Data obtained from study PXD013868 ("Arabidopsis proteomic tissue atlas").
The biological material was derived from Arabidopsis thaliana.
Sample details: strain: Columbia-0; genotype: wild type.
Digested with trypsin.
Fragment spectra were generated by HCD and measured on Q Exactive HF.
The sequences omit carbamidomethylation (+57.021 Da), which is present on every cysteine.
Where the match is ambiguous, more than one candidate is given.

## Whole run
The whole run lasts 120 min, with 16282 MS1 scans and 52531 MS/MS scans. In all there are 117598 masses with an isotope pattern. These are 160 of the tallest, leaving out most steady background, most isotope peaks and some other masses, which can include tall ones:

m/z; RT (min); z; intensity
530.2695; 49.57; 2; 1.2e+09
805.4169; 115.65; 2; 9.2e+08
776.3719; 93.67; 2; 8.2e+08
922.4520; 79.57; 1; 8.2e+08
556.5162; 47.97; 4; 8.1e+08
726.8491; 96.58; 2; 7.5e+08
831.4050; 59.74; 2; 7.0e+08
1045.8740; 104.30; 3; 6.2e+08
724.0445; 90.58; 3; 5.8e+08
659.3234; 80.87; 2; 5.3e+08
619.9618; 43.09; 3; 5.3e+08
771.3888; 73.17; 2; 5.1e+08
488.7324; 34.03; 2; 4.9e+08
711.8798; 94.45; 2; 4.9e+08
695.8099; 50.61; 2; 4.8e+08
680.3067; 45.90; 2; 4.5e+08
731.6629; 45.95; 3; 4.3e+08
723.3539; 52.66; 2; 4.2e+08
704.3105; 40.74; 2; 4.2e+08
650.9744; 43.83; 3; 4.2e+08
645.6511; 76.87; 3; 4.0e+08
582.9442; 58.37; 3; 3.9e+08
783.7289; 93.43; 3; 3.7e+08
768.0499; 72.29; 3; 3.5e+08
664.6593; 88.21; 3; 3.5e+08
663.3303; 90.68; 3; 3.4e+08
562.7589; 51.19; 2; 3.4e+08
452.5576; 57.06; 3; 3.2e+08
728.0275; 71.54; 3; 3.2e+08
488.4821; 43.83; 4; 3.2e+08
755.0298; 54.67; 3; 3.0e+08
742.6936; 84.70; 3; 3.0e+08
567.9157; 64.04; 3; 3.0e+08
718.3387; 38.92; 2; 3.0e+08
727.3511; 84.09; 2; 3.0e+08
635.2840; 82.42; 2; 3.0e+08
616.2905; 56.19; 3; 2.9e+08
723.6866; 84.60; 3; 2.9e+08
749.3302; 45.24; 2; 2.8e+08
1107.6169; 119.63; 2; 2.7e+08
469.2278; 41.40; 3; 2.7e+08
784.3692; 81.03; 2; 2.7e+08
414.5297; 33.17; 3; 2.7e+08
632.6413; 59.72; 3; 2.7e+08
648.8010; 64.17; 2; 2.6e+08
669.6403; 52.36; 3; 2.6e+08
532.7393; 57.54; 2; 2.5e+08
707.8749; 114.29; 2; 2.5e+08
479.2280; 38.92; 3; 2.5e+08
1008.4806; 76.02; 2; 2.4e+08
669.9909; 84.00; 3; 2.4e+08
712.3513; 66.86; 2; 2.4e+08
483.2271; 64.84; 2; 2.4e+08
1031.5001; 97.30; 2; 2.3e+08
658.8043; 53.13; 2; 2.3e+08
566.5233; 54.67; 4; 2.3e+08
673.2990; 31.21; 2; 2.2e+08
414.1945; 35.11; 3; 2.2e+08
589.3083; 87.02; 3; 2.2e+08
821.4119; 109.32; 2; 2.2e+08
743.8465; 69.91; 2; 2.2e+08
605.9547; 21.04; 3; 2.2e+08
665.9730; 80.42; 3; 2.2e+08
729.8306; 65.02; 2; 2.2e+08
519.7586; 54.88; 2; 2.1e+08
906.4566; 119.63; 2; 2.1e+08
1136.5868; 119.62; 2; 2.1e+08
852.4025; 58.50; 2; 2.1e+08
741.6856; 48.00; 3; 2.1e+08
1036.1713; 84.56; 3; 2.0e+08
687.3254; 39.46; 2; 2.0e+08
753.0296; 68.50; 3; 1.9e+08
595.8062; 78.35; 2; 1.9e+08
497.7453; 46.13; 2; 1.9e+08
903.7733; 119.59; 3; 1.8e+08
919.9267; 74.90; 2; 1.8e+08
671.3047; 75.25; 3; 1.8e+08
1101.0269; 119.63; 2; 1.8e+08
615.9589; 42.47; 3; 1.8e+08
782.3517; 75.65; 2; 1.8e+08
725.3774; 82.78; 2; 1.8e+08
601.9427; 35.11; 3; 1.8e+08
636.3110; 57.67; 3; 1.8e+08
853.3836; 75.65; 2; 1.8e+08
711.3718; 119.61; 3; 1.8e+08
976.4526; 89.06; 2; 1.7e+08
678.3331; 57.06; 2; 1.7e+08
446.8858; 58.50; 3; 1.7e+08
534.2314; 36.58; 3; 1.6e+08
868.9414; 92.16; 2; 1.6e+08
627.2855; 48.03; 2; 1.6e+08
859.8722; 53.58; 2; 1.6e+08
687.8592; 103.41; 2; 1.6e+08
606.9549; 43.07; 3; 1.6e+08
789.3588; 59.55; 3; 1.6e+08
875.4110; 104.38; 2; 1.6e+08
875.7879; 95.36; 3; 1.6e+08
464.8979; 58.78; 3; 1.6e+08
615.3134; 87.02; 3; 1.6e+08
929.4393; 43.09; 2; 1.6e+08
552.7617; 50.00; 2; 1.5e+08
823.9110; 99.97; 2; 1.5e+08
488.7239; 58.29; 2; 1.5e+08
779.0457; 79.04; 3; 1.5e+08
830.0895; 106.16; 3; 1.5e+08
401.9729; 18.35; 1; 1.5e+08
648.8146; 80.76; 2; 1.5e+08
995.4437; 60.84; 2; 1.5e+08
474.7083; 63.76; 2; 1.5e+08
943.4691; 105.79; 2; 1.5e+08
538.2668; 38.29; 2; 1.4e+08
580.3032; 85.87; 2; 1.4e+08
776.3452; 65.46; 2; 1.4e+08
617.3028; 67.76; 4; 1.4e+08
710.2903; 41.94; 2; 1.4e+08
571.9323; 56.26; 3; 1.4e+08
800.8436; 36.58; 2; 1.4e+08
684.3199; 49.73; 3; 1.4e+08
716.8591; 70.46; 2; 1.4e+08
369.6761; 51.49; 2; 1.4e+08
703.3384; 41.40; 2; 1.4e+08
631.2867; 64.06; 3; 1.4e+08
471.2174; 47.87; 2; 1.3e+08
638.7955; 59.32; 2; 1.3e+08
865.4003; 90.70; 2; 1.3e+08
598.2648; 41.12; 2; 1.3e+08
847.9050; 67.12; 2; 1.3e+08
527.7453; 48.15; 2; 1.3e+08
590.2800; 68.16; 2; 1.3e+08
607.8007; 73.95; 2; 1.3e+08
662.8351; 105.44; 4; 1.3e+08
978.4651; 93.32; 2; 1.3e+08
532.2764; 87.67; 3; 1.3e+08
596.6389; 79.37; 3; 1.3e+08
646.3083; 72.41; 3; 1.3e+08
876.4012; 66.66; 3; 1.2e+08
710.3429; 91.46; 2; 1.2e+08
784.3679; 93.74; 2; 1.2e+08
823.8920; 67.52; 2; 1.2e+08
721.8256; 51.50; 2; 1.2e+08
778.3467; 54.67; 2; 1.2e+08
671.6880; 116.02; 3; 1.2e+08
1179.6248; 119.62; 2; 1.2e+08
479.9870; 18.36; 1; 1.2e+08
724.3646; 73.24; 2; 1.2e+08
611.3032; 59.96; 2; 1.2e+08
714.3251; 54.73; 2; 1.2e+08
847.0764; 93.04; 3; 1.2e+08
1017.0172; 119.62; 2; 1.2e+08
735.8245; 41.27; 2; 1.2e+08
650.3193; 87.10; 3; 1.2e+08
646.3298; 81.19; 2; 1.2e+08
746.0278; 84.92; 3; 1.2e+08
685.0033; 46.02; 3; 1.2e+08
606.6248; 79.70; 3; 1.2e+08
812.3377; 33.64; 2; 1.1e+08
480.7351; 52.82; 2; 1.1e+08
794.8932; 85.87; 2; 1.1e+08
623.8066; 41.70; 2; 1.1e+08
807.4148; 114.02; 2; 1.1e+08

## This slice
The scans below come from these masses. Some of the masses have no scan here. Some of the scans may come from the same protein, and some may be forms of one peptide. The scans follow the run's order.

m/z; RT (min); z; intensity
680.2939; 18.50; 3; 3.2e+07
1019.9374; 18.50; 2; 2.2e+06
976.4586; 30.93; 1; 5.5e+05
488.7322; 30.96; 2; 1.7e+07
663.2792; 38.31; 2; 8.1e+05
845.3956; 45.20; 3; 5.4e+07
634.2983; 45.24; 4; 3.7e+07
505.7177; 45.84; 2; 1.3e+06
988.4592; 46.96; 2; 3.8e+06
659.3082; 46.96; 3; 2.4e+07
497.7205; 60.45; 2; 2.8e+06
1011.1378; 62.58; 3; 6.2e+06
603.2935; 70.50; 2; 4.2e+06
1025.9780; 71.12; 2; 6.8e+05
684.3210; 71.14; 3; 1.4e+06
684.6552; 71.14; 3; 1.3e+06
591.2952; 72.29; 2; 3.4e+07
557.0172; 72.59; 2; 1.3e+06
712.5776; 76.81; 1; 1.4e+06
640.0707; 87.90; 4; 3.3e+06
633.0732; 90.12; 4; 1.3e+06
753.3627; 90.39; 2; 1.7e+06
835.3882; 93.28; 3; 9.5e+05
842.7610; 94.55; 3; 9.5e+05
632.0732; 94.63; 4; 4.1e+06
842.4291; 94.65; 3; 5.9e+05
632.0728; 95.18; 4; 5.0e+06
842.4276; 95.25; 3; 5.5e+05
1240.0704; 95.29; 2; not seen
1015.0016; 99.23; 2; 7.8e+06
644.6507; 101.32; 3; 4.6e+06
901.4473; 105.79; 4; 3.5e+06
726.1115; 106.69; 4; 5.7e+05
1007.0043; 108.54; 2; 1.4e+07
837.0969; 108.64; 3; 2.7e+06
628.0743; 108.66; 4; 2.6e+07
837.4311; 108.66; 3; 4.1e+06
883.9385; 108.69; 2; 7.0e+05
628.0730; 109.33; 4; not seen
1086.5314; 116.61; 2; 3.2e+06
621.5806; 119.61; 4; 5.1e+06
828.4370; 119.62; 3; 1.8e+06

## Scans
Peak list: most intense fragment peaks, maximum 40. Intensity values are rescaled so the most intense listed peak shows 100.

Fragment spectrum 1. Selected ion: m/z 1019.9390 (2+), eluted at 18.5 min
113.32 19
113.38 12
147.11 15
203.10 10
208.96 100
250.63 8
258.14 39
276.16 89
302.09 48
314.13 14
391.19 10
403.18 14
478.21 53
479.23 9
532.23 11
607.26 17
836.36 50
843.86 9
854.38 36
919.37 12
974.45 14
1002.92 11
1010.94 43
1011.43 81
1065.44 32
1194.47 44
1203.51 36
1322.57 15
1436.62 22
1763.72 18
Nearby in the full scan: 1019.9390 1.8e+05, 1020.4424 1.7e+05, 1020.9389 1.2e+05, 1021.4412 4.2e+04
Fragment ions:
* 147.11 = y1
* 203.10 = b2
* 258.14 = y2-H2O
* 276.16 = y2
* 314.13 = b3-H2O
* 391.19 = y3
* 403.18 = b4
* 478.21 = y4
* 532.23 = b5
* 607.26 = y5
* 836.36 = y7
* 854.38 = y15(2+)
* 974.45 = b9
* 1010.94 = p-H2O(2+)
* 1011.43 = p-NH3(2+)
* 1065.44 = y9
* 1194.47 = y10
* 1203.51 = b11
* 1322.57 = y11
* 1436.62 = y12
* 1763.72 = b16
What it could be:
1. TTEAEANKENDTQESDEK (confidence 99%)

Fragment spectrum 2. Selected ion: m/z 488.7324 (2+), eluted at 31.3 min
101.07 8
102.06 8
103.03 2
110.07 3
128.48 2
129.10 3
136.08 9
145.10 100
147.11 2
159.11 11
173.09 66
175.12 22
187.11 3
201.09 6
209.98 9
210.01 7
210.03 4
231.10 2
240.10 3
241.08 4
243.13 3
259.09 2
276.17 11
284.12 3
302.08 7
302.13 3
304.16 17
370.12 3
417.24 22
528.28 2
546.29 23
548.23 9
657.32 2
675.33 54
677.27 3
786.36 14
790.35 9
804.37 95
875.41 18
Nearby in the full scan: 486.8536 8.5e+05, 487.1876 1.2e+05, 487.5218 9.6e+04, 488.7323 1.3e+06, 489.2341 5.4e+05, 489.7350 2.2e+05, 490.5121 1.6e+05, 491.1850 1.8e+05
Fragment ions:
* 102.06 = imm. E
* 145.10 = a2
* 173.09 = b2
* 175.12 = y1
* 201.09 = internal AE
* 231.10 = internal EE-CO
* 241.08 = internal EE-H2O
* 243.13 = internal EL
* 259.09 = internal EE
* 284.12 = b3-H2O
* 302.13 = b3
* 304.16 = y2
* 417.24 = y3
* 528.28 = y4-H2O
* 546.29 = y4
* 657.32 = y5-H2O
* 675.33 = y5
* 786.36 = y6-H2O
* 804.37 = y6
* 875.41 = y7
What it could be:
1. TAEEELER (confidence 99%)

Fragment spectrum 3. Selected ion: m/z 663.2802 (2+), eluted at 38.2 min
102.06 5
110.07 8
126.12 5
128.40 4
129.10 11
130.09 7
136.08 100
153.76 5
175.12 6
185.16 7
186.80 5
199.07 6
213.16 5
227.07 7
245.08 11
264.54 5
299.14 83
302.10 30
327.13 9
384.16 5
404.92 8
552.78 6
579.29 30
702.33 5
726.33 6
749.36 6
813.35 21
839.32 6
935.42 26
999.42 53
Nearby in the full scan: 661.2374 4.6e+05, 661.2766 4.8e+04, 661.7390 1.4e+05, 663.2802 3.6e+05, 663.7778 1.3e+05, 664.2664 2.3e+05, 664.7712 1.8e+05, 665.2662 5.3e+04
Fragment ions:
* 102.06 = imm. E
* 136.08 = imm. Y
* 175.12 = y1
* 299.14 = a2
* 327.13 = b2
* 384.16 = b3
* 579.29 = y5
* 726.33 = y6
* 749.36 = y7-CH4SO
* 813.35 = y7
* 935.42 = y9-CH4SO
* 999.42 = y9
What it could be:
1. YYGESM[Oxidation]PYGSR (confidence 99%)

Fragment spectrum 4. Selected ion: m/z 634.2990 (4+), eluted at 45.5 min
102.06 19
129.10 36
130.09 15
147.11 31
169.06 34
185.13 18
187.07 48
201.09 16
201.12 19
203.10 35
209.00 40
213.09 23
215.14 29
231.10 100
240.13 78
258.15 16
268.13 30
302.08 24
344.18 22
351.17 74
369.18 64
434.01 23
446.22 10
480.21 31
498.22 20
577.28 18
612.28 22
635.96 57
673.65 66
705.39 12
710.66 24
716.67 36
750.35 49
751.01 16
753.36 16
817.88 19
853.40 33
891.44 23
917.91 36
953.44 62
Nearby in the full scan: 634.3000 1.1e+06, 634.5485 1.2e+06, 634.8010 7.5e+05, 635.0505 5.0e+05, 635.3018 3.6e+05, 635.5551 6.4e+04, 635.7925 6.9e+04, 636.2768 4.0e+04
Fragment ions:
* 102.06 = a1
* 129.10 = y1-H2O
* 130.09 = y1-NH3
* 147.11 = y1
* 169.06 = b2-H2O
* 185.13 = internal IA
* 187.07 = b2
* 201.09 = internal AE
* 201.12 = internal VT
* 203.10 = internal TE-CO
* 213.09 = internal TE-H2O
* 231.10 = internal TE
* 258.15 = a3
* 268.13 = b3-H2O
* 344.18 = internal TEI
* 369.18 = b4-H2O
* 446.22 = y8(2+)
* 498.22 = b5-H2O
* 577.28 = y5
* 612.28 = y16(3+)
* 635.96 = y17(3+)
* 673.65 = y18(3+)
* 705.39 = y6
* 716.67 = y19(3+)
* 750.35 = y20(3+)
* 753.36 = y13(2+)
* 817.88 = y14(2+)
* 853.40 = y15(2+)
* 891.44 = y8
* 917.91 = y16(2+)
* 953.44 = y17(2+)
What it could be:
1. EGVTEIAEAEKENNEGEKTEAEK (confidence 99%)

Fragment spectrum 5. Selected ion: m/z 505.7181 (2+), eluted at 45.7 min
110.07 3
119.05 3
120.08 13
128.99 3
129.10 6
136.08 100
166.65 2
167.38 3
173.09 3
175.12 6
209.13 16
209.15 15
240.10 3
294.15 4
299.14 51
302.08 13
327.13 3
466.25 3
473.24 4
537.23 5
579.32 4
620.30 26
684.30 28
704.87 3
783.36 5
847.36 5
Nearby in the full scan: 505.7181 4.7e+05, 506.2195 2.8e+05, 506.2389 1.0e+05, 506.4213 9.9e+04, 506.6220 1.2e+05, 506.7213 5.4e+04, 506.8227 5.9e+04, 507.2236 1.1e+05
Fragment ions:
* 120.08 = imm. F
* 129.10 = y1-H2O
* 136.08 = imm. Y
* 294.15 = y2
* 299.14 = a2
* 327.13 = b2
* 473.24 = y4-CH4SO
* 537.23 = y4
* 620.30 = y5-CH4SO
* 684.30 = y5
* 783.36 = y6-CH4SO
* 847.36 = y6
What it could be:
1. YYFDQM[Oxidation]K (confidence 99%)

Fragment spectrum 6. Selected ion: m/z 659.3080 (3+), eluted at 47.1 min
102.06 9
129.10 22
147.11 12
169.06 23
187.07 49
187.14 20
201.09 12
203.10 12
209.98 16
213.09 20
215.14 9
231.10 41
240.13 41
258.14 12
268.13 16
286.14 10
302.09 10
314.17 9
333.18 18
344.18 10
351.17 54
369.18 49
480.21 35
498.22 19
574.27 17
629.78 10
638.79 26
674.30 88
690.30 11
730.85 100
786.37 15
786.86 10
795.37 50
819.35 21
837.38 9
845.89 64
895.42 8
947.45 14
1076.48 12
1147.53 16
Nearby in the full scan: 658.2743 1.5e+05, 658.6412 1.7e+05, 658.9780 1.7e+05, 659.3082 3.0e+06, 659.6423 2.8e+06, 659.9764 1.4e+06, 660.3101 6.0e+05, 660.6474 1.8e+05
Relative to scan 4, this peptide measures about 558.26 Da lighter. Recurring here: that scan's b2 and y1. Shifted by that mass, divided by the ion's charge: scan 4's y8 to 333.18 (y3 here), y15(2+) to 574.27 (y10(2+) here), y16(2+) to 638.79 (y11(2+) here), y17(2+) to 674.30 (y12(2+) here).
Fragment ions:
* 102.06 = a1
* 129.10 = y1-H2O
* 147.11 = y1
* 169.06 = b2-H2O
* 187.07 = b2
* 201.09 = internal AE
* 203.10 = internal TE-CO
* 213.09 = internal TE-H2O
* 231.10 = internal TE
* 258.14 = a3
* 268.13 = b3-H2O
* 286.14 = b3
* 314.17 = internal EIA
* 333.18 = y3
* 344.18 = internal TEI
* 369.18 = b4-H2O
* 498.22 = b5-H2O
* 574.27 = y10(2+)
* 629.78 = y11-H2O(2+)
* 638.79 = y11(2+)
* 674.30 = y12(2+)
* 690.30 = y6
* 730.85 = y13(2+)
* 786.37 = y14-H2O(2+)
* 786.86 = y14-NH3(2+)
* 795.37 = y14(2+)
* 819.35 = y7
* 837.38 = y15-NH3(2+)
* 845.89 = y15(2+)
* 895.42 = y16(2+)
* 947.45 = y8
* 1076.48 = y9
* 1147.53 = y10
What it could be:
1. EGVTEIAEAEKENNEGEK (confidence 99%)

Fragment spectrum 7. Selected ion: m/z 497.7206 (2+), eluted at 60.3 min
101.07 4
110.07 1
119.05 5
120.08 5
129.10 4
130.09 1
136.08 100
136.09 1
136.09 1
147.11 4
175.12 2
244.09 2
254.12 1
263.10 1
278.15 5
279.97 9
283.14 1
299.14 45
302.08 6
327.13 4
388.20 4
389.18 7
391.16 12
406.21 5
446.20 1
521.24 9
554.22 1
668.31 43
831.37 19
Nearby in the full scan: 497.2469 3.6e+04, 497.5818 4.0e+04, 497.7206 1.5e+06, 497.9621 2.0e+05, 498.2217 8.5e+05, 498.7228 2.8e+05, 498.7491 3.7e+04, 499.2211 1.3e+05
Against scan 5, the neutral mass is about 16.00 Da lighter. Shared peaks include scan 5's b2. Shifted by that mass: scan 5's y2 to 278.15, y4 to 521.24, y5 to 668.31, y6 to 831.37.
Fragment ions:
* 101.07 = imm. Q
* 120.08 = imm. F
* 129.10 = y1-H2O
* 130.09 = y1-NH3
* 136.08 = imm. Y
* 147.11 = y1
* 244.09 = internal DQ
* 263.10 = internal FD
* 278.15 = y2
* 299.14 = a2
* 327.13 = b2
* 388.20 = y3-H2O
* 389.18 = y3-NH3
* 391.16 = internal FDQ
* 406.21 = y3
* 521.24 = y4
* 554.22 = internal YFDQ
* 668.31 = y5
* 831.37 = y6
What it could be:
1. YYFDQMK (confidence 99%)

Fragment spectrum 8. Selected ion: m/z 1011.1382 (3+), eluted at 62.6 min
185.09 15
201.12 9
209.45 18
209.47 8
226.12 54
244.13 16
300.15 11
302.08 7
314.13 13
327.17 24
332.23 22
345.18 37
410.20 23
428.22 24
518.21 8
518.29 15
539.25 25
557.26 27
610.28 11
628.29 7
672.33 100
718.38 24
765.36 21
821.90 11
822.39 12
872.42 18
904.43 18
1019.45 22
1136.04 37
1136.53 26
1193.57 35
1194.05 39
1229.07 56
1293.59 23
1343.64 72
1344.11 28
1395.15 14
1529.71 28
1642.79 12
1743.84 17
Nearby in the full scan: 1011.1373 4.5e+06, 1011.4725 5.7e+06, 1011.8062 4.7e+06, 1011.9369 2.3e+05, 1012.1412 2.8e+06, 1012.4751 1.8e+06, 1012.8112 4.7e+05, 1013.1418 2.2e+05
Fragment ions:
* 201.12 = internal VT
* 226.12 = b3-H2O
* 244.13 = b3
* 300.15 = internal LGE
* 327.17 = b4-H2O
* 332.23 = y3
* 345.18 = b4
* 428.22 = b5-H2O
* 518.29 = y5
* 557.26 = b6-H2O
* 672.33 = y13(2+)
* 718.38 = y7
* 765.36 = y15(2+)
* 821.90 = y16(2+)
* 822.39 = y16(2+) M+1
* 872.42 = y17(2+)
* 904.43 = y9
* 1136.04 = y22(2+)
* 1229.07 = y24(2+)
* 1293.59 = y25(2+)
* 1343.64 = y13
* 1344.11 = y26(2+)
* 1529.71 = y15
* 1642.79 = y16
* 1743.84 = y17
What it could be:
1. GSVTTEAN[Deamidated]GEQNVTLGEPNLDADAEADKGK (confidence 80%)
2. GSVTTEANGEQN[Deamidated]VTLGEPNLDADAEADKGK (confidence 10%)
The fragments leave the site open.

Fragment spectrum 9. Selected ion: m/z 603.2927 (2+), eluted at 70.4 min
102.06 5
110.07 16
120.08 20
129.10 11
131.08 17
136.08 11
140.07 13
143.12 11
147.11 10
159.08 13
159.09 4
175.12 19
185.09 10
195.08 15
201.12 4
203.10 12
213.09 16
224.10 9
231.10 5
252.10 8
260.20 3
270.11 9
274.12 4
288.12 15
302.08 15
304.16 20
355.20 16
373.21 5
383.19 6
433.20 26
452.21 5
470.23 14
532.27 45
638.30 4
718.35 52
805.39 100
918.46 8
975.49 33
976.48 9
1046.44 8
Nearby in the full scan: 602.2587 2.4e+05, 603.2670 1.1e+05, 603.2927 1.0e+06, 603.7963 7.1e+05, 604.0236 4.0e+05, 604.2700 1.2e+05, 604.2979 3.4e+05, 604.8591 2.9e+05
Fragment ions:
* 102.06 = a1
* 131.08 = internal TG-CO
* 159.08 = internal TG
* 159.09 = imm. W
* 175.12 = y1
* 201.12 = internal LS
* 203.10 = a2
* 213.09 = b2-H2O
* 231.10 = b2
* 270.11 = b3-H2O
* 274.12 = internal SW
* 288.12 = b3
* 304.16 = y2
* 383.19 = b4-H2O
* 433.20 = y3
* 470.23 = b5-H2O
* 532.27 = y4
* 718.35 = y5
* 805.39 = y6
* 918.46 = y7
* 975.49 = y8
What it could be:
1. ETGLSWVEER (confidence 99%)

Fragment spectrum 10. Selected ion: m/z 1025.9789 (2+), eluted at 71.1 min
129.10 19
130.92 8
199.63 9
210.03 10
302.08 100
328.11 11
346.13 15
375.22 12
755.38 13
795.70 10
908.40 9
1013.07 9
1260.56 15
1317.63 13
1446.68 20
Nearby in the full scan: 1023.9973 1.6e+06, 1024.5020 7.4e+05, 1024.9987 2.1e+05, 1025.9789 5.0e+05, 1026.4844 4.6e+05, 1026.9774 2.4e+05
Fragment ions:
* 129.10 = y1-H2O
* 328.11 = b3-H2O
* 346.13 = b3
* 375.22 = y3
* 1260.56 = b11
* 1317.63 = y12
* 1446.68 = y13
What it could be:
1. DTEMKEAQEVVTEADVEK (confidence 90%)

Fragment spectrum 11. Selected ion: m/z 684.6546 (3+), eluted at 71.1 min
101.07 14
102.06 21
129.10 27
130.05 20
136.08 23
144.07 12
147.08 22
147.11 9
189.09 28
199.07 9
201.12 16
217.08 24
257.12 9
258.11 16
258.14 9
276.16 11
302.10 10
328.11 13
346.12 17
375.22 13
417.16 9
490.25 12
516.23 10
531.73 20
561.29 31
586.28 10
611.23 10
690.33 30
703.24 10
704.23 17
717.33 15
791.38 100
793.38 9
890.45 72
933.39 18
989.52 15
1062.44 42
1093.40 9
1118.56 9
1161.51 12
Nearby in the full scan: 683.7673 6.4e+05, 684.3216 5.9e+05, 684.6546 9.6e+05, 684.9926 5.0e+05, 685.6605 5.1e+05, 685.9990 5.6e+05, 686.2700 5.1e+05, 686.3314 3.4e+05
Fragment ions:
* 101.07 = imm. Q
* 102.06 = imm. E
* 129.10 = y1-H2O
* 147.11 = y1
* 189.09 = a2
* 199.07 = b2-H2O
* 201.12 = internal VT
* 217.08 = b2
* 258.11 = internal QE
* 258.14 = y2-H2O
* 276.16 = y2
* 328.11 = b3-H2O
* 346.12 = b3
* 375.22 = y3
* 417.16 = internal TEAD
* 490.25 = y4
* 531.73 = b9(2+)
* 561.29 = y5
* 690.33 = y6
* 791.38 = y7
* 890.45 = y8
* 933.39 = b8
* 989.52 = y9
* 1062.44 = b9
* 1118.56 = y10
* 1161.51 = b10
What it could be:
1. DTEMKEAQEVVTEADVEK isolated at M+1 (confidence 99%)

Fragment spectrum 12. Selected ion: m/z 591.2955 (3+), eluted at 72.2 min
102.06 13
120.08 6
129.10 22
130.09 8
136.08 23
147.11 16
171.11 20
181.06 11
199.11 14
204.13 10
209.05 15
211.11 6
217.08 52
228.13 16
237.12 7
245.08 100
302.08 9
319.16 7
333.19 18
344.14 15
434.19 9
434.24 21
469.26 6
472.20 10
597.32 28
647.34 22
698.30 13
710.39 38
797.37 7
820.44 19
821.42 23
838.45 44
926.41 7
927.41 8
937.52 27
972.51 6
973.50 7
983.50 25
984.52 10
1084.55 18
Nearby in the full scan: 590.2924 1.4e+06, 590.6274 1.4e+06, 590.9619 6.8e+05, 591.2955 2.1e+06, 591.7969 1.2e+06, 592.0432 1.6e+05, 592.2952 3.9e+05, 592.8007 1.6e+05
Fragment ions: no assignments
What it could be: no confident match
Several fragments fit a peptide of similar m/z: KFEIEPVEVTYDDGK, charge 3, m/z 590.29; its peaks: y1 147.11, y2 204.13, y3 319.16, y4 434.19, b5 647.34, y6 698.30, y7 797.37, y8 926.41, b8 972.51

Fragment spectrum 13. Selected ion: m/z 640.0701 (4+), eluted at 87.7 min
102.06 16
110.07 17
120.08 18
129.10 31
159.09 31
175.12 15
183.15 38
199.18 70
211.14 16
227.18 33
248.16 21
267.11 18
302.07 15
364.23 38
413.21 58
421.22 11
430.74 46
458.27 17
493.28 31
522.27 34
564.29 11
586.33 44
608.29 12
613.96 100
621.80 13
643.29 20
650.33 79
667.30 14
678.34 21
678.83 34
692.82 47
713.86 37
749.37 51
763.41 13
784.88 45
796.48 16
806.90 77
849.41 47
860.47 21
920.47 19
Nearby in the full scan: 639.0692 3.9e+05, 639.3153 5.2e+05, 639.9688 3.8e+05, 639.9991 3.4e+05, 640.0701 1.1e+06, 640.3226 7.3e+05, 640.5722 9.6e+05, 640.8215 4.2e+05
Fragment ions:
* 102.06 = imm. E
* 110.07 = imm. H
* 159.09 = imm. W
* 175.12 = y1
* 421.22 = y3
* 430.74 = y7(2+)
* 458.27 = y4-CH4SO
* 522.27 = y4
* 586.33 = y5-CH4SO
* 643.29 = b10(2+)
* 650.33 = y5
* 692.82 = b11(2+)
* 749.37 = b12(2+)
* 763.41 = y6
* 784.88 = b13(2+)
* 849.41 = b14(2+)
* 860.47 = y7
What it could be:
1. LKDDLDHTW[Dioxidation]EVLAEPIQTVM[Oxidation]R (confidence 75%)
2. other (confidence 25%)

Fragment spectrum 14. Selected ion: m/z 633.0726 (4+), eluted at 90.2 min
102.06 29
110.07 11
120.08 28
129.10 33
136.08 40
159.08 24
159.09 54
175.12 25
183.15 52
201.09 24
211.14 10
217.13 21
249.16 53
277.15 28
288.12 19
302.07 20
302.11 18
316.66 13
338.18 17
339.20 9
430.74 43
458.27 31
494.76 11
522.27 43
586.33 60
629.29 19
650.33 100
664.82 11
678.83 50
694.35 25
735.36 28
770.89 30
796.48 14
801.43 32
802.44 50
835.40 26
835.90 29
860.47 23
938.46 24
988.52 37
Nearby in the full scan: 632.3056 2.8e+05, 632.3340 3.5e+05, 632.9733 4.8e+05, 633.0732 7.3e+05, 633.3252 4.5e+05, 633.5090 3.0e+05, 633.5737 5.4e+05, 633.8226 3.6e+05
Fragment ions:
* 102.06 = imm. E
* 110.07 = imm. H
* 159.09 = imm. W
* 175.12 = y1
* 183.15 = internal PI-CO
* 201.09 = internal AE
* 211.14 = internal PI
* 316.66 = y5-H2O(2+)
* 339.20 = b3-H2O
* 430.74 = y7(2+)
* 458.27 = y4-CH4SO
* 522.27 = y4
* 586.33 = y5-CH4SO
* 629.29 = b10(2+)
* 650.33 = y5
* 678.83 = b11(2+)
* 735.36 = b12(2+)
* 770.89 = b13(2+)
* 835.40 = b14(2+)
* 835.90 = b14(2+) M+1
* 860.47 = y7
* 938.46 = b8
What it could be:
1. LKDDLDHTW[Trp->Kynurenin]EVLAEPIQTVM[Oxidation]R (confidence 40%)
2. other (confidence 60%)

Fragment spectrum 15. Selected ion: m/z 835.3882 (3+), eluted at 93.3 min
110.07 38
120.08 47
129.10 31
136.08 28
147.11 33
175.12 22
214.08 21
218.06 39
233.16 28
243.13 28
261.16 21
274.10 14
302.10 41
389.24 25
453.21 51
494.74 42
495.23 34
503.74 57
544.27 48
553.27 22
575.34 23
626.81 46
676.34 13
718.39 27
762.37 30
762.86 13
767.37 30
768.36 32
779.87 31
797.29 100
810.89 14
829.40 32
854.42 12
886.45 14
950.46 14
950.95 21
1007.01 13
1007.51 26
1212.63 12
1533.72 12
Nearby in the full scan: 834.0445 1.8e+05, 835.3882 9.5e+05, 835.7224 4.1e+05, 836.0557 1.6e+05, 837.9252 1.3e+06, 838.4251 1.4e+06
Fragment ions:
* 110.07 = imm. H
* 129.10 = y1-H2O
* 147.11 = y1
* 218.06 = b2
* 274.10 = internal SGE
* 389.24 = y3
* 575.34 = y5
* 779.87 = y13(2+)
* 829.40 = y14(2+)
* 950.46 = y16(2+)
* 1007.01 = y17(2+)
* 1007.51 = y17(2+) M+1
* 1212.63 = y11
What it could be:
1. GCSGELELVCWSNEHAVSVLEK isolated at M+1 (confidence 90%)

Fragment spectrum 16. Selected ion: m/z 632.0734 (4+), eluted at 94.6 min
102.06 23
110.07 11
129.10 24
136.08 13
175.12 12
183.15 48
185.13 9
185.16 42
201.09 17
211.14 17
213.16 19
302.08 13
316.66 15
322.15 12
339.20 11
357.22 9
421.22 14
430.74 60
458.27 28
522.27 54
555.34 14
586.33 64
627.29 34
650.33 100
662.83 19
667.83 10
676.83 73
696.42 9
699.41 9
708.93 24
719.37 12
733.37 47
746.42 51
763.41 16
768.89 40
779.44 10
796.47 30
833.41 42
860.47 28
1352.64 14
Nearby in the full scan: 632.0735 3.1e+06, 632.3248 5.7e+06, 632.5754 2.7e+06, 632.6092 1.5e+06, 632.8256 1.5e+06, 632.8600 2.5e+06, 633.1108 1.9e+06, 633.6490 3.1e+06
Fragment ions:
* 102.06 = imm. E
* 110.07 = imm. H
* 175.12 = y1
* 183.15 = internal PI-CO
* 185.13 = internal LA
* 185.16 = internal VL-CO
* 201.09 = internal AE
* 211.14 = internal PI
* 213.16 = internal VL
* 316.66 = y5-H2O(2+)
* 322.15 = y2
* 339.20 = b3-H2O
* 357.22 = y3-CH4SO
* 421.22 = y3
* 430.74 = y7(2+)
* 458.27 = y4-CH4SO
* 522.27 = y4
* 586.33 = y5-CH4SO
* 627.29 = b10(2+)
* 650.33 = y5
* 667.83 = b11-H2O(2+)
* 676.83 = b11(2+)
* 699.41 = y6-CH4SO
* 733.37 = b12(2+)
* 763.41 = y6
* 768.89 = b13(2+)
* 796.47 = y7-CH4SO
* 833.41 = b14(2+)
* 860.47 = y7
* 1352.64 = b11
What it could be:
1. LKDDLDHTWEVLAEPIQTVM[Oxidation]R (confidence 99%)

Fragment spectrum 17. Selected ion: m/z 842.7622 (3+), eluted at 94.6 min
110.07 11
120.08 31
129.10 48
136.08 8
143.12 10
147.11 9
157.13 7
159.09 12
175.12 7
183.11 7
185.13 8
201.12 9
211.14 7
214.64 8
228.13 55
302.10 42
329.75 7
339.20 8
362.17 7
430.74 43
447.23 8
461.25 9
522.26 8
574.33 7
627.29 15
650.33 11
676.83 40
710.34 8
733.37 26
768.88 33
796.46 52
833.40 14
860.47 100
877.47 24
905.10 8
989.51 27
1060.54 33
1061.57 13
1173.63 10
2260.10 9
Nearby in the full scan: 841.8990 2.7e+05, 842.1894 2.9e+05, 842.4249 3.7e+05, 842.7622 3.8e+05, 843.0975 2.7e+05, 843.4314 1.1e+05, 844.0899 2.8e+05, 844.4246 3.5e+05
Fragment ions:
* 110.07 = imm. H
* 157.13 = internal LA-CO
* 159.09 = imm. W
* 175.12 = y1
* 183.11 = internal TV-H2O
* 185.13 = internal LA
* 201.12 = internal TV
* 211.14 = internal PI
* 339.20 = b3-H2O
* 430.74 = y7(2+)
* 522.26 = y4
* 627.29 = b10(2+)
* 650.33 = y5
* 676.83 = b11(2+)
* 733.37 = b12(2+)
* 768.88 = b13(2+)
* 796.46 = y7-CH4SO
* 833.40 = b14(2+)
* 860.47 = y7
* 989.51 = y8
* 1060.54 = y9
* 1173.63 = y10
What it could be:
1. LKDDLDHTWEVLAEPIQTVM[Oxidation]R isolated at M+1 (confidence 90%)

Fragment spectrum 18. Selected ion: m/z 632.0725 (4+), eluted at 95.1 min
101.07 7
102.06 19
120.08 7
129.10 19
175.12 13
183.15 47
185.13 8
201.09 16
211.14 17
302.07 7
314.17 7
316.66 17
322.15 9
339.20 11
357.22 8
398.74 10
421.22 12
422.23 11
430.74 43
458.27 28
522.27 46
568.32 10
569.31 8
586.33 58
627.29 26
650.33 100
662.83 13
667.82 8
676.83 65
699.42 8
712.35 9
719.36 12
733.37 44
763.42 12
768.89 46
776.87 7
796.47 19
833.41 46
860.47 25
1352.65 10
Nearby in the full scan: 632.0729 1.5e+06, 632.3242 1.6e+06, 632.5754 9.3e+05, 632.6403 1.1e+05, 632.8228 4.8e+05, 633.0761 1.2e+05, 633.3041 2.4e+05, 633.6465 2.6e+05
Same precursor as scan 16. Recurring here: that scan's y1, y2, y3, y4, y5, y6, y7 and y7(2+).
Fragment ions:
* 101.07 = imm. Q
* 102.06 = imm. E
* 175.12 = y1
* 183.15 = internal PI-CO
* 185.13 = internal LA
* 201.09 = internal AE
* 211.14 = internal PI
* 314.17 = internal LAE
* 316.66 = y5-H2O(2+)
* 322.15 = y2
* 339.20 = b3-H2O
* 357.22 = y3-CH4SO
* 398.74 = y7-CH4SO(2+)
* 421.22 = y3
* 422.23 = y7-NH3(2+)
* 430.74 = y7(2+)
* 458.27 = y4-CH4SO
* 522.27 = y4
* 586.33 = y5-CH4SO
* 627.29 = b10(2+)
* 650.33 = y5
* 667.82 = b11-H2O(2+)
* 676.83 = b11(2+)
* 699.42 = y6-CH4SO
* 733.37 = b12(2+)
* 763.42 = y6
* 768.89 = b13(2+)
* 796.47 = y7-CH4SO
* 833.41 = b14(2+)
* 860.47 = y7
* 1352.65 = b11
What it could be:
1. LKDDLDHTWEVLAEPIQTVM[Oxidation]R (confidence 99%)

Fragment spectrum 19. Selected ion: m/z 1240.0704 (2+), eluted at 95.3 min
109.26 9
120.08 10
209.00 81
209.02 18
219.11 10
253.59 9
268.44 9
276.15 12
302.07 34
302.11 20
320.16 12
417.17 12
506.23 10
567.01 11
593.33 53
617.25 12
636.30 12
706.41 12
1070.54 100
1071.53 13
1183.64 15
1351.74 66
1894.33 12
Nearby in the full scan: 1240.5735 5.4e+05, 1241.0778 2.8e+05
Fragment ions:
* 120.08 = imm. F
* 219.11 = b2
* 276.15 = y2
* 320.16 = b3
* 506.23 = b5
* 593.33 = y5
* 617.25 = b6-H2O
* 706.41 = y6
* 1070.54 = y10
* 1183.64 = y11
* 1351.74 = y13
What it could be:
1. AFTADESSGM[Oxidation]DPAIGGSYLGFIEK (confidence 90%)

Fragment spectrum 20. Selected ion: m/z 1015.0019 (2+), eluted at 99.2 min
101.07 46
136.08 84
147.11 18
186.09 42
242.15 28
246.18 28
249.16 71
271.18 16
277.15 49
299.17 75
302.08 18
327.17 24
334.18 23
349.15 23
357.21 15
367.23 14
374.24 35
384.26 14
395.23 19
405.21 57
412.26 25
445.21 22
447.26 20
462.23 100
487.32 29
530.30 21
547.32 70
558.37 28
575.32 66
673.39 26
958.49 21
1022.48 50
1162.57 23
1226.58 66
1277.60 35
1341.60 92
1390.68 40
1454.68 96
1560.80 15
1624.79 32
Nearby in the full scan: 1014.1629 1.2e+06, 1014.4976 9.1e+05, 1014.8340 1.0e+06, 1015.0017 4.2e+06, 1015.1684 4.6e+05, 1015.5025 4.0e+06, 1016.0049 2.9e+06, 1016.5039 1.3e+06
Fragment ions:
* 101.07 = imm. Q
* 136.08 = imm. Y
* 147.11 = y1
* 186.09 = internal QG
* 242.15 = internal LQ
* 246.18 = y2
* 249.16 = a2
* 277.15 = b2
* 299.17 = internal LQG
* 357.21 = y3-NH3
* 374.24 = y3
* 405.21 = b3
* 412.26 = internal LQGI
* 445.21 = b4-NH3
* 462.23 = b4
* 487.32 = y4
* 547.32 = a5
* 575.32 = b5
* 673.39 = y6
* 958.49 = y9-CH4SO
* 1022.48 = y9
* 1162.57 = y11-CH4SO
* 1226.58 = y11
* 1277.60 = y12-CH4SO
* 1341.60 = y12
* 1390.68 = y13-CH4SO
* 1454.68 = y13
* 1560.80 = y15-CH4SO
* 1624.79 = y15
What it could be:
1. YLQGIIDGFSM[Oxidation]DDALQVK (confidence 99%)

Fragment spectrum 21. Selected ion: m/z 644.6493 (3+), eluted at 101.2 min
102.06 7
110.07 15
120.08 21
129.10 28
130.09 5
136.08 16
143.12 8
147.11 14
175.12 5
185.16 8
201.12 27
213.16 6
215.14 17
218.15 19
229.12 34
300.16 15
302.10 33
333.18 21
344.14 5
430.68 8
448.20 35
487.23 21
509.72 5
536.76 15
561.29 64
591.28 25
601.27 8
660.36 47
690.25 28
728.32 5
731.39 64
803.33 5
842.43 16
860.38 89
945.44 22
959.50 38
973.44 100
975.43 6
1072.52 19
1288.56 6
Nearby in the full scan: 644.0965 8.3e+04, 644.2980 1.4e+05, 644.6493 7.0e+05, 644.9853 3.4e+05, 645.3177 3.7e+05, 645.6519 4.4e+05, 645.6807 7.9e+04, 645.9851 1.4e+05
Fragment ions:
* 102.06 = imm. E
* 129.10 = y1-H2O
* 130.09 = y1-NH3
* 147.11 = y1
* 185.16 = internal LV-CO
* 201.12 = y2-NH3
* 213.16 = internal LV
* 218.15 = y2
* 229.12 = internal DL
* 300.16 = internal VEA
* 302.10 = internal DDA
* 333.18 = y3
* 344.14 = internal LDD
* 430.68 = b7(2+)
* 448.20 = y4
* 487.23 = b8(2+)
* 536.76 = b9(2+)
* 561.29 = y5
* 601.27 = b10(2+)
* 660.36 = y6
* 690.25 = b5
* 731.39 = y7
* 803.33 = b6
* 842.43 = y8-H2O
* 945.44 = a8
* 959.50 = y9
* 973.44 = b8
* 1072.52 = b9
What it could be:
1. CREEDLGLVEAVLDDAK (confidence 99%)

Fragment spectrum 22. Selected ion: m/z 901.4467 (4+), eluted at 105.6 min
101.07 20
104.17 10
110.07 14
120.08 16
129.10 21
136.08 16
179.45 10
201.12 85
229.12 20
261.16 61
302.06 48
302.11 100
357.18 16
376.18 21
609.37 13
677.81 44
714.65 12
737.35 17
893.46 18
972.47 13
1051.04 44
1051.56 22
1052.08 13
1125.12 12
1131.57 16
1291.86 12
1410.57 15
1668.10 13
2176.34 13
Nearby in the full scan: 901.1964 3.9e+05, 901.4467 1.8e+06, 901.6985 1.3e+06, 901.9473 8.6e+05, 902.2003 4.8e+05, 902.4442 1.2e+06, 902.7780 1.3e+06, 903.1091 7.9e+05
Fragment ions:
* 101.07 = imm. Q
* 110.07 = imm. H
* 120.08 = imm. F
* 129.10 = y1-H2O
* 136.08 = imm. Y
* 201.12 = a2
* 229.12 = b2
* 261.16 = y2
* 357.18 = b3
* 376.18 = y3
* 677.81 = b11(2+)
* 972.47 = b24(3+)
* 1051.04 = y18(2+)
What it could be:
1. DLQCETDKLNHFYTFILRPDASYSVLVDNK isolated at M+1 (confidence 60%)
2. other (confidence 40%)

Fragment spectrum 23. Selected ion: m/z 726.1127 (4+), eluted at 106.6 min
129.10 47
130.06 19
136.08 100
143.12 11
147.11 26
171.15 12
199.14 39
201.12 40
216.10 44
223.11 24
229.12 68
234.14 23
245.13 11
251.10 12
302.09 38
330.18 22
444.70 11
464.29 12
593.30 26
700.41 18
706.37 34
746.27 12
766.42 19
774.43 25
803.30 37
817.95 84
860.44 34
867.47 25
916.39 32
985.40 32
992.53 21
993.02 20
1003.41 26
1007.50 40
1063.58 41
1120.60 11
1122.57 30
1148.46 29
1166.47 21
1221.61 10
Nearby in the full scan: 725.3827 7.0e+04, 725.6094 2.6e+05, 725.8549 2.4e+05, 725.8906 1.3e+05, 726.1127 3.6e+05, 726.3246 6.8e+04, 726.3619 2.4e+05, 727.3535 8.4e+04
Fragment ions:
* 129.10 = y1-H2O
* 136.08 = imm. Y
* 147.11 = y1
* 201.12 = internal LS
* 216.10 = internal SQ
* 223.11 = internal SY-CO
* 229.12 = internal ID
* 234.14 = y2
* 245.13 = internal LM
* 251.10 = internal SY
* 593.30 = y5
* 706.37 = y6
* 746.27 = b7
* 774.43 = y13(2+)
* 803.30 = b8
* 817.95 = y14(2+)
* 867.47 = y15(2+)
* 916.39 = b9
* 985.40 = b10-H2O
* 992.53 = y17(2+)
* 1003.41 = b10
* 1063.58 = y9
* 1148.46 = b11-H2O
* 1166.47 = b11
What it could be:
1. SGGHDYEGLSYVSQIDKPFILMDLSK isolated at M+2 (confidence 90%)

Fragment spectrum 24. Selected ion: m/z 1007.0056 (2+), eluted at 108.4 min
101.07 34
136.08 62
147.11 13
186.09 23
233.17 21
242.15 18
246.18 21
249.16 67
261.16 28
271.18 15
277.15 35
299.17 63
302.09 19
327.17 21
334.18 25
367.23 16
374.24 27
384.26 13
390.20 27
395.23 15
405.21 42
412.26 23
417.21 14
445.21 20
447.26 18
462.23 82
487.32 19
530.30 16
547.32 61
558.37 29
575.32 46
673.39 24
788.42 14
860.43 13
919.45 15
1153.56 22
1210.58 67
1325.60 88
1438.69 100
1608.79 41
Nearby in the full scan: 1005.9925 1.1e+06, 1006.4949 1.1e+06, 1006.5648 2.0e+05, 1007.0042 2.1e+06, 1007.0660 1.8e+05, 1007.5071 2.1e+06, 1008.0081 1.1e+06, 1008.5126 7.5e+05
Relative to scan 20, the neutral mass is about 15.99 Da lighter. Recurring here: scan 20's b3, b4, b5, y1, y2, y3, y4 and y6. Shifted by that mass: scan 20's y11 to 1210.58, y12 to 1325.60, y13 to 1438.69, y15 to 1608.79.
Fragment ions:
* 101.07 = imm. Q
* 136.08 = imm. Y
* 147.11 = y1
* 186.09 = internal QG
* 242.15 = internal LQ
* 246.18 = y2
* 249.16 = a2
* 277.15 = b2
* 299.17 = internal LQG
* 374.24 = y3
* 405.21 = b3
* 412.26 = internal LQGI
* 445.21 = b4-NH3
* 462.23 = b4
* 487.32 = y4
* 547.32 = a5
* 575.32 = b5
* 673.39 = y6
* 788.42 = y7
* 919.45 = y8
* 1153.56 = y10
* 1210.58 = y11
* 1325.60 = y12
* 1438.69 = y13
* 1608.79 = y15
What it could be:
1. YLQGIIDGFSMDDALQVK (confidence 99%)

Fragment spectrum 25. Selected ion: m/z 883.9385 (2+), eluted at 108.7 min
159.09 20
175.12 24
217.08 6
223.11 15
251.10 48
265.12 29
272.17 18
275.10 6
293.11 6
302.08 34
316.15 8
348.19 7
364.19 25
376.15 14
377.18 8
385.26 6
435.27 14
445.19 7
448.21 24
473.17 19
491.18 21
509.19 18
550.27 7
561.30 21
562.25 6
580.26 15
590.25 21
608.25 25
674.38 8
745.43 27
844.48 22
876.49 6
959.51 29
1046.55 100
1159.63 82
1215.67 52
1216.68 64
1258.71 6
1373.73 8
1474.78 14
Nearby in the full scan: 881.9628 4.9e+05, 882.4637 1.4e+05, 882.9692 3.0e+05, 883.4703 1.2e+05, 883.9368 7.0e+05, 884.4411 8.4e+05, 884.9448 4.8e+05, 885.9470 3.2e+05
Fragment ions:
* 175.12 = y1
* 217.08 = internal TD
* 265.12 = a2
* 275.10 = b2-H2O
* 293.11 = b2
* 316.15 = internal TDV
* 376.15 = b3-H2O
* 377.18 = y3
* 448.21 = y4
* 491.18 = b4-H2O
* 509.19 = b4
* 561.30 = y5
* 580.26 = a5
* 590.25 = b5-H2O
* 608.25 = b5
* 674.38 = y6
* 745.43 = y7
* 844.48 = y8
* 959.51 = y9
* 1046.55 = y10
* 1159.63 = y11
* 1258.71 = y12
* 1373.73 = y13
* 1474.78 = y14
What it could be:
1. EYTDVISDVALLASDR (confidence 90%)
Looks chimeric with: SYIWPIESQYLLPR, charge 2, m/z 882.97; its peaks: b2 251.10, y2 272.17, b3 364.19, y3 385.26, b4 550.27, y7 876.49, y10 1215.67

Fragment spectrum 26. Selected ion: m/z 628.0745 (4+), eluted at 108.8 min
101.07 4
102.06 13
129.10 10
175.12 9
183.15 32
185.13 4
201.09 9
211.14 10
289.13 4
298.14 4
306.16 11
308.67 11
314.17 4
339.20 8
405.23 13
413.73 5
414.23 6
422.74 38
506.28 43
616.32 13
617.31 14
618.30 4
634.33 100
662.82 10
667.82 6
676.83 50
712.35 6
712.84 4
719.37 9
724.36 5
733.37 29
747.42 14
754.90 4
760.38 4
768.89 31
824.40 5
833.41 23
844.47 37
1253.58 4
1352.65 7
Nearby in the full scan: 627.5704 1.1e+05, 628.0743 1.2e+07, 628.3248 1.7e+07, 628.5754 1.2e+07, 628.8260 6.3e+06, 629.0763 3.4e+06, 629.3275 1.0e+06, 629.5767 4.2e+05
Relative to scan 18, this peptide measures about 15.99 Da lighter. The peaks in common include scan 18's b11, b11(2+), b12(2+), b13(2+), b14(2+) and y1. Moved by the same mass: scan 18's y2 to 306.16, y3 to 405.23, y4 to 506.28, y5 to 634.33, y6 to 747.42.
Fragment ions:
* 101.07 = imm. Q
* 102.06 = imm. E
* 175.12 = y1
* 183.15 = internal PI-CO
* 185.13 = internal LA
* 201.09 = internal AE
* 211.14 = internal PI
* 289.13 = y2-NH3
* 298.14 = internal AEP
* 306.16 = y2
* 308.67 = y5-H2O(2+)
* 314.17 = internal LAE
* 339.20 = b3-H2O
* 405.23 = y3
* 413.73 = y7-H2O(2+)
* 414.23 = y7-NH3(2+)
* 422.74 = y7(2+)
* 506.28 = y4
* 616.32 = y5-H2O
* 617.31 = y5-NH3
* 634.33 = y5
* 667.82 = b11-H2O(2+)
* 676.83 = b11(2+)
* 724.36 = b12-H2O(2+)
* 733.37 = b12(2+)
* 747.42 = y6
* 760.38 = b13-NH3(2+)
* 768.89 = b13(2+)
* 824.40 = b14-H2O(2+)
* 833.41 = b14(2+)
* 844.47 = y7
* 1253.58 = b10
* 1352.65 = b11
What it could be:
1. LKDDLDHTWEVLAEPIQTVMR (confidence 99%)

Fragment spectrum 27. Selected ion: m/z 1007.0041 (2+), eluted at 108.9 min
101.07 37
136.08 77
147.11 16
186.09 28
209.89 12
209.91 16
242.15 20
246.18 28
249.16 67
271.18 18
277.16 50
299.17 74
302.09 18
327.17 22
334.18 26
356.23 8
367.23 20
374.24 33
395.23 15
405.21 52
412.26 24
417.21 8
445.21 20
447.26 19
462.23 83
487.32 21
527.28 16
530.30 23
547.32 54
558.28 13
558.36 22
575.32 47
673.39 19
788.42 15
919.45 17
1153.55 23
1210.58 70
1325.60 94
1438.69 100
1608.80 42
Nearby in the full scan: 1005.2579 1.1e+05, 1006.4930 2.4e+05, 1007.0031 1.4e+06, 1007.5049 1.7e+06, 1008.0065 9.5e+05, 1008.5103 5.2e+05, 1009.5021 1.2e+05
The same precursor as scan 24. The peaks in common include scan 24's y6, y7, y8, y10, y11, y12, y13 and y15.
Fragment ions:
* 101.07 = imm. Q
* 136.08 = imm. Y
* 147.11 = y1
* 186.09 = internal QG
* 242.15 = internal LQ
* 246.18 = y2
* 249.16 = a2
* 277.16 = b2
* 299.17 = internal LQG
* 356.23 = y3-H2O
* 374.24 = y3
* 405.21 = b3
* 412.26 = internal LQGI
* 445.21 = b4-NH3
* 462.23 = b4
* 487.32 = y4
* 547.32 = a5
* 558.36 = y5
* 575.32 = b5
* 673.39 = y6
* 788.42 = y7
* 919.45 = y8
* 1153.55 = y10
* 1210.58 = y11
* 1325.60 = y12
* 1438.69 = y13
* 1608.80 = y15
What it could be:
1. YLQGIIDGFSMDDALQVK (confidence 99%)

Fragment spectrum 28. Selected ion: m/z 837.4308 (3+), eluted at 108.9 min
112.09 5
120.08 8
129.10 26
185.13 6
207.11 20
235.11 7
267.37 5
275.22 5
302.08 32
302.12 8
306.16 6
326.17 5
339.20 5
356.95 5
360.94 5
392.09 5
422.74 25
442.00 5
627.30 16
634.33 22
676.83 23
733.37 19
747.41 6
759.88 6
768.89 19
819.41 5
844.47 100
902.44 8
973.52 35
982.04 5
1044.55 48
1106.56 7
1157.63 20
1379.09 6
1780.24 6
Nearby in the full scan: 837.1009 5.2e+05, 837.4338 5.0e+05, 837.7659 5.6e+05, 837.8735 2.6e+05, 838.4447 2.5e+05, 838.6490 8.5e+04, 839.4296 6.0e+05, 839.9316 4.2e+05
Fragment ions:
* 185.13 = internal LA
* 306.16 = y2
* 339.20 = b3-H2O
* 422.74 = y7(2+)
* 634.33 = y5
* 676.83 = b11(2+)
* 733.37 = b12(2+)
* 759.88 = b13-H2O(2+)
* 768.89 = b13(2+)
* 844.47 = y7
* 973.52 = y8
* 1044.55 = y9
* 1157.63 = y10
What it could be:
1. LKDDLDHTWEVLAEPIQTVMR isolated at M+1 (confidence 90%)

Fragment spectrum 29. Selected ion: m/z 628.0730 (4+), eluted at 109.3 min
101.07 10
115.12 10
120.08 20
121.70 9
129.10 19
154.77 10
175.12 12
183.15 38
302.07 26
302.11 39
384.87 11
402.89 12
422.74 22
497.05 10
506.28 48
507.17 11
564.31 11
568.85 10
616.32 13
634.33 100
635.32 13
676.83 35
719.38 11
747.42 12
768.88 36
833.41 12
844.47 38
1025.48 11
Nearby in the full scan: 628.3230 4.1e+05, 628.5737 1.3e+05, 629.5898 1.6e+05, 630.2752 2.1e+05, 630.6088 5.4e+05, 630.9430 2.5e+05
The same precursor as scan 26. The peaks in common include scan 26's b13(2+), b14(2+), y1, y4, y5, y6, y7 and y7(2+).
Fragment ions:
* 101.07 = imm. Q
* 175.12 = y1
* 422.74 = y7(2+)
* 506.28 = y4
* 616.32 = y5-H2O
* 634.33 = y5
* 676.83 = b11(2+)
* 747.42 = y6
* 768.88 = b13(2+)
* 833.41 = b14(2+)
* 844.47 = y7
What it could be:
1. LKDDLDHTWEVLAEPIQTVMR (confidence 90%)

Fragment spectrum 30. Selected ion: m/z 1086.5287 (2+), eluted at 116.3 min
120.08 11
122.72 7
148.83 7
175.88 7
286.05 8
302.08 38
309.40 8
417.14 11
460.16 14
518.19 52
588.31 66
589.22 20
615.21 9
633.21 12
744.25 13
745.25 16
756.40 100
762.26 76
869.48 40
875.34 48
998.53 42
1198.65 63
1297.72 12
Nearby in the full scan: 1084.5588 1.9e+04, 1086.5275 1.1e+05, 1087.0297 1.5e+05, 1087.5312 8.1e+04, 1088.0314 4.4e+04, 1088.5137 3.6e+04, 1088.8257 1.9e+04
Fragment ions:
* 417.14 = b3
* 460.16 = internal ENTD
* 518.19 = b4
* 588.31 = y5
* 615.21 = b5-H2O
* 633.21 = b5
* 744.25 = b6-H2O
* 745.25 = b6-NH3
* 756.40 = y7
* 762.26 = b6
* 869.48 = y8
* 875.34 = b7
* 998.53 = y9
* 1198.65 = y11
* 1297.72 = y12
What it could be:
1. [Acetyl]-MENTDELVSIELPAPASWK (confidence 99%)

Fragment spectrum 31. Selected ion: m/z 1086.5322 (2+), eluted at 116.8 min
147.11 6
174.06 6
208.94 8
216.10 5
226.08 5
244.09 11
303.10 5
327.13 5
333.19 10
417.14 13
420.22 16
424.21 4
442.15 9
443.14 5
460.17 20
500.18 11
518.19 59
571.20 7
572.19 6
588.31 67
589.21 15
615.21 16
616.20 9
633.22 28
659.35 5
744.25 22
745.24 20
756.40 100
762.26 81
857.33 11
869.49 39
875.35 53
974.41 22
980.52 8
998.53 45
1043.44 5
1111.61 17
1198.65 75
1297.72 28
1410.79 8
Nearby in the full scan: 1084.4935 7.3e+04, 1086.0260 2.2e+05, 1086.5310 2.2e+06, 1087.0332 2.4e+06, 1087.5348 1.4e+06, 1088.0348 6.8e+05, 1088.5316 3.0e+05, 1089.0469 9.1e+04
The same precursor as scan 30. The peaks in common include that scan's b6, b7, y5, y7, y8, y9, y11 and y12.
Fragment ions:
* 147.11 = y1
* 174.06 = b1
* 216.10 = internal NT
* 226.08 = internal EN-H2O
* 244.09 = internal EN
* 303.10 = b2
* 333.19 = y2
* 417.14 = b3
* 420.22 = y3
* 460.17 = internal ENTD
* 500.18 = b4-H2O
* 518.19 = b4
* 588.31 = y5
* 615.21 = b5-H2O
* 616.20 = b5-NH3
* 633.22 = b5
* 659.35 = y6
* 744.25 = b6-H2O
* 745.24 = b6-NH3
* 756.40 = y7
* 762.26 = b6
* 857.33 = b7-H2O
* 869.49 = y8
* 875.35 = b7
* 974.41 = b8
* 980.52 = y9-H2O
* 998.53 = y9
* 1043.44 = b9-H2O
* 1111.61 = y10
* 1198.65 = y11
* 1297.72 = y12
* 1410.79 = y13
What it could be:
1. [Acetyl]-MENTDELVSIELPAPASWK (confidence 99%)

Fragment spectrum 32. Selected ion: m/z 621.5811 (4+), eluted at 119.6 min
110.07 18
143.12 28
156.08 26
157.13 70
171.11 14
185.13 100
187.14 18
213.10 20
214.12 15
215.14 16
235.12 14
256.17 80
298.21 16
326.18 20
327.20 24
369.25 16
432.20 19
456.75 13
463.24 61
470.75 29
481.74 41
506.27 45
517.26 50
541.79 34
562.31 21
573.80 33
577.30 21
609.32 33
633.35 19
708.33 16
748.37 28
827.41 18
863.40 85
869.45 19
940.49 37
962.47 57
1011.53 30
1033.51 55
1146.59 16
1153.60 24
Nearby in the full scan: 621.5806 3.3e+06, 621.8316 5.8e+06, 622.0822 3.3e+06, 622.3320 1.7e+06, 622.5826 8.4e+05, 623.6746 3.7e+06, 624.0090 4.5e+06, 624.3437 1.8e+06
Fragment ions:
* 110.07 = imm. H
* 143.12 = internal AV-CO
* 156.08 = y1
* 157.13 = internal AL-CO
* 171.11 = internal AV
* 185.13 = internal AL
* 187.14 = a2
* 213.10 = y2
* 214.12 = internal AAA
* 215.14 = b2
* 235.12 = internal PH
* 256.17 = internal AAL
* 298.21 = internal LAL
* 326.18 = y3
* 327.20 = internal AAAL
* 369.25 = internal ALAL
* 432.20 = y8(2+)
* 463.24 = y4
* 470.75 = b9(2+)
* 481.74 = y9(2+)
* 506.27 = b10(2+)
* 517.26 = y10(2+)
* 541.79 = b11(2+)
* 562.31 = y5
* 573.80 = y11(2+)
* 577.30 = b12(2+)
* 609.32 = y12(2+)
* 633.35 = y6
* 748.37 = y7
* 863.40 = y8
* 869.45 = b8
* 940.49 = b9
* 962.47 = y9
* 1011.53 = b10
* 1033.51 = y10
* 1146.59 = y11
* 1153.60 = b12
What it could be:
1. LTPHTYVGAAAALALAVDDAVHLGH (confidence 99%)

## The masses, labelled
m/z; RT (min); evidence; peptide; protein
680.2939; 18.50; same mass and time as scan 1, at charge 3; TTEAEANKENDTQESDEK; MBD10
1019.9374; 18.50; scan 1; TTEAEANKENDTQESDEK; MBD10
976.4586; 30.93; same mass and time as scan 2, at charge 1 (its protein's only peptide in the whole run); TAEEELER; GET3A (rests on one peptide)
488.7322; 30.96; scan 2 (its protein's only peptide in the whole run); TAEEELER; GET3A (rests on one peptide)
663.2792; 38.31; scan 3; YYGESM[Oxidation]PYGSR; 2-oxoglutarate dehydrogenase, mitochondrial (A0A7G2FPY4)
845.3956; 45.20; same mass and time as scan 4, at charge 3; EGVTEIAEAEKENNEGEKTEAEK; MBD10
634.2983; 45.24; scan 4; EGVTEIAEAEKENNEGEKTEAEK; MBD10
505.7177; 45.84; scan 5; YYFDQM[Oxidation]K; hypothetical protein (A0A7G2FJM8)
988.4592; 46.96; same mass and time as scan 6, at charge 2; EGVTEIAEAEKENNEGEK; MBD10
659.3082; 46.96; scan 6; EGVTEIAEAEKENNEGEK; MBD10
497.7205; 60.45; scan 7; YYFDQMK; hypothetical protein (A0A7G2FJM8)
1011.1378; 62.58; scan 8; GSVTTEAN[Deamidated]GEQNVTLGEPNLDADAEADKGK (site uncertain); MBD10
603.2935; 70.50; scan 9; ETGLSWVEER; hypothetical protein (A0A7G2FJM8)
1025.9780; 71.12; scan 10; DTEMKEAQEVVTEADVEK; MBD10
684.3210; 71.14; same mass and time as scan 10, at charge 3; DTEMKEAQEVVTEADVEK; MBD10
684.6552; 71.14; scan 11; DTEMKEAQEVVTEADVEK isolated at M+1; MBD10
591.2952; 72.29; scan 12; unknown; -
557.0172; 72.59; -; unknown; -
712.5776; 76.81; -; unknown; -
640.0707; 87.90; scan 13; LKDDLDHTW[Dioxidation]EVLAEPIQTVM[Oxidation]R (uncertain); Adenylosuccinate lyase (A0A654EFP2), if the peptide is right
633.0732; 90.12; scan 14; LKDDLDHTW[Trp->Kynurenin]EVLAEPIQTVM[Oxidation]R (only a guess); Adenylosuccinate lyase (A0A654EFP2), if the peptide is right
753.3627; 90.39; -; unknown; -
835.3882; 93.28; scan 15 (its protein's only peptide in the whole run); GCSGELELVCWSNEHAVSVLEK isolated at M+1; F14O23.23 protein (Q9M9G1) (rests on one peptide)
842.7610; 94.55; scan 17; LKDDLDHTWEVLAEPIQTVM[Oxidation]R isolated at M+1; Adenylosuccinate lyase (A0A654EFP2)
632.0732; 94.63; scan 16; LKDDLDHTWEVLAEPIQTVM[Oxidation]R; Adenylosuccinate lyase (A0A654EFP2)
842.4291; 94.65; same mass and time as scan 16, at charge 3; LKDDLDHTWEVLAEPIQTVM[Oxidation]R; Adenylosuccinate lyase (A0A654EFP2)
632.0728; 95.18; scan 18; LKDDLDHTWEVLAEPIQTVM[Oxidation]R; Adenylosuccinate lyase (A0A654EFP2)
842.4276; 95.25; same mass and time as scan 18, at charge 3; LKDDLDHTWEVLAEPIQTVM[Oxidation]R; Adenylosuccinate lyase (A0A654EFP2)
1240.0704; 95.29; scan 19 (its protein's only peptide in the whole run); AFTADESSGM[Oxidation]DPAIGGSYLGFIEK; ISA3 (rests on one peptide)
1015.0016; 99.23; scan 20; YLQGIIDGFSM[Oxidation]DDALQVK; Adenylosuccinate lyase (A0A654EFP2)
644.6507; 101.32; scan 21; CREEDLGLVEAVLDDAK; VHA-E1
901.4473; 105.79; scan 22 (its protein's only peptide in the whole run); DLQCETDKLNHFYTFILRPDASYSVLVDNK isolated at M+1 (uncertain); CRT3, if the peptide is right (rests on one peptide)
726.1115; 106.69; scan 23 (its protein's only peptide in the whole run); SGGHDYEGLSYVSQIDKPFILMDLSK isolated at M+2; At5g44400 (rests on one peptide)
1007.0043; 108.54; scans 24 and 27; YLQGIIDGFSMDDALQVK; Adenylosuccinate lyase (A0A654EFP2)
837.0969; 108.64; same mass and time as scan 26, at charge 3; LKDDLDHTWEVLAEPIQTVMR; Adenylosuccinate lyase (A0A654EFP2)
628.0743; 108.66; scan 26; LKDDLDHTWEVLAEPIQTVMR; Adenylosuccinate lyase (A0A654EFP2)
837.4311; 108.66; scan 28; LKDDLDHTWEVLAEPIQTVMR isolated at M+1; Adenylosuccinate lyase (A0A654EFP2)
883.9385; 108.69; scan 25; EYTDVISDVALLASDR; APP1
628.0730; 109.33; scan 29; LKDDLDHTWEVLAEPIQTVMR; Adenylosuccinate lyase (A0A654EFP2)
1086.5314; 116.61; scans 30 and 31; [Acetyl]-MENTDELVSIELPAPASWK; MBD10
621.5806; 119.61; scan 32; LTPHTYVGAAAALALAVDDAVHLGH; Adenylosuccinate lyase (A0A654EFP2)
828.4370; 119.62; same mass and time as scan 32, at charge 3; LTPHTYVGAAAALALAVDDAVHLGH; Adenylosuccinate lyase (A0A654EFP2)

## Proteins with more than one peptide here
- Scans 1, 4, 6, 8, 10, 11, 30 and 31: 6 peptides of Methyl-CpG-binding domain-containing protein 10 (MBD10, Q9XI36). These scans cover residues 1-19, 146-168, 243-260, 271-300 and 309-326 of its 384 residues.
- Scans 5, 7 and 9: 2 peptides of hypothetical protein (AT9943_LOCUS21999, A0A7G2FJM8). These scans cover residues 339-345 and 453-462 of its 1267 residues.
- Scans 16, 17, 18, 20, 24, 26, 27, 28, 29 and 32: 3 peptides of Adenylosuccinate lyase (AN1_LOCUS3591, A0A654EFP2). These scans cover residues 132-149, 440-460 and 505-529 of its 529 residues. Scans 13 and 14 may belong here too.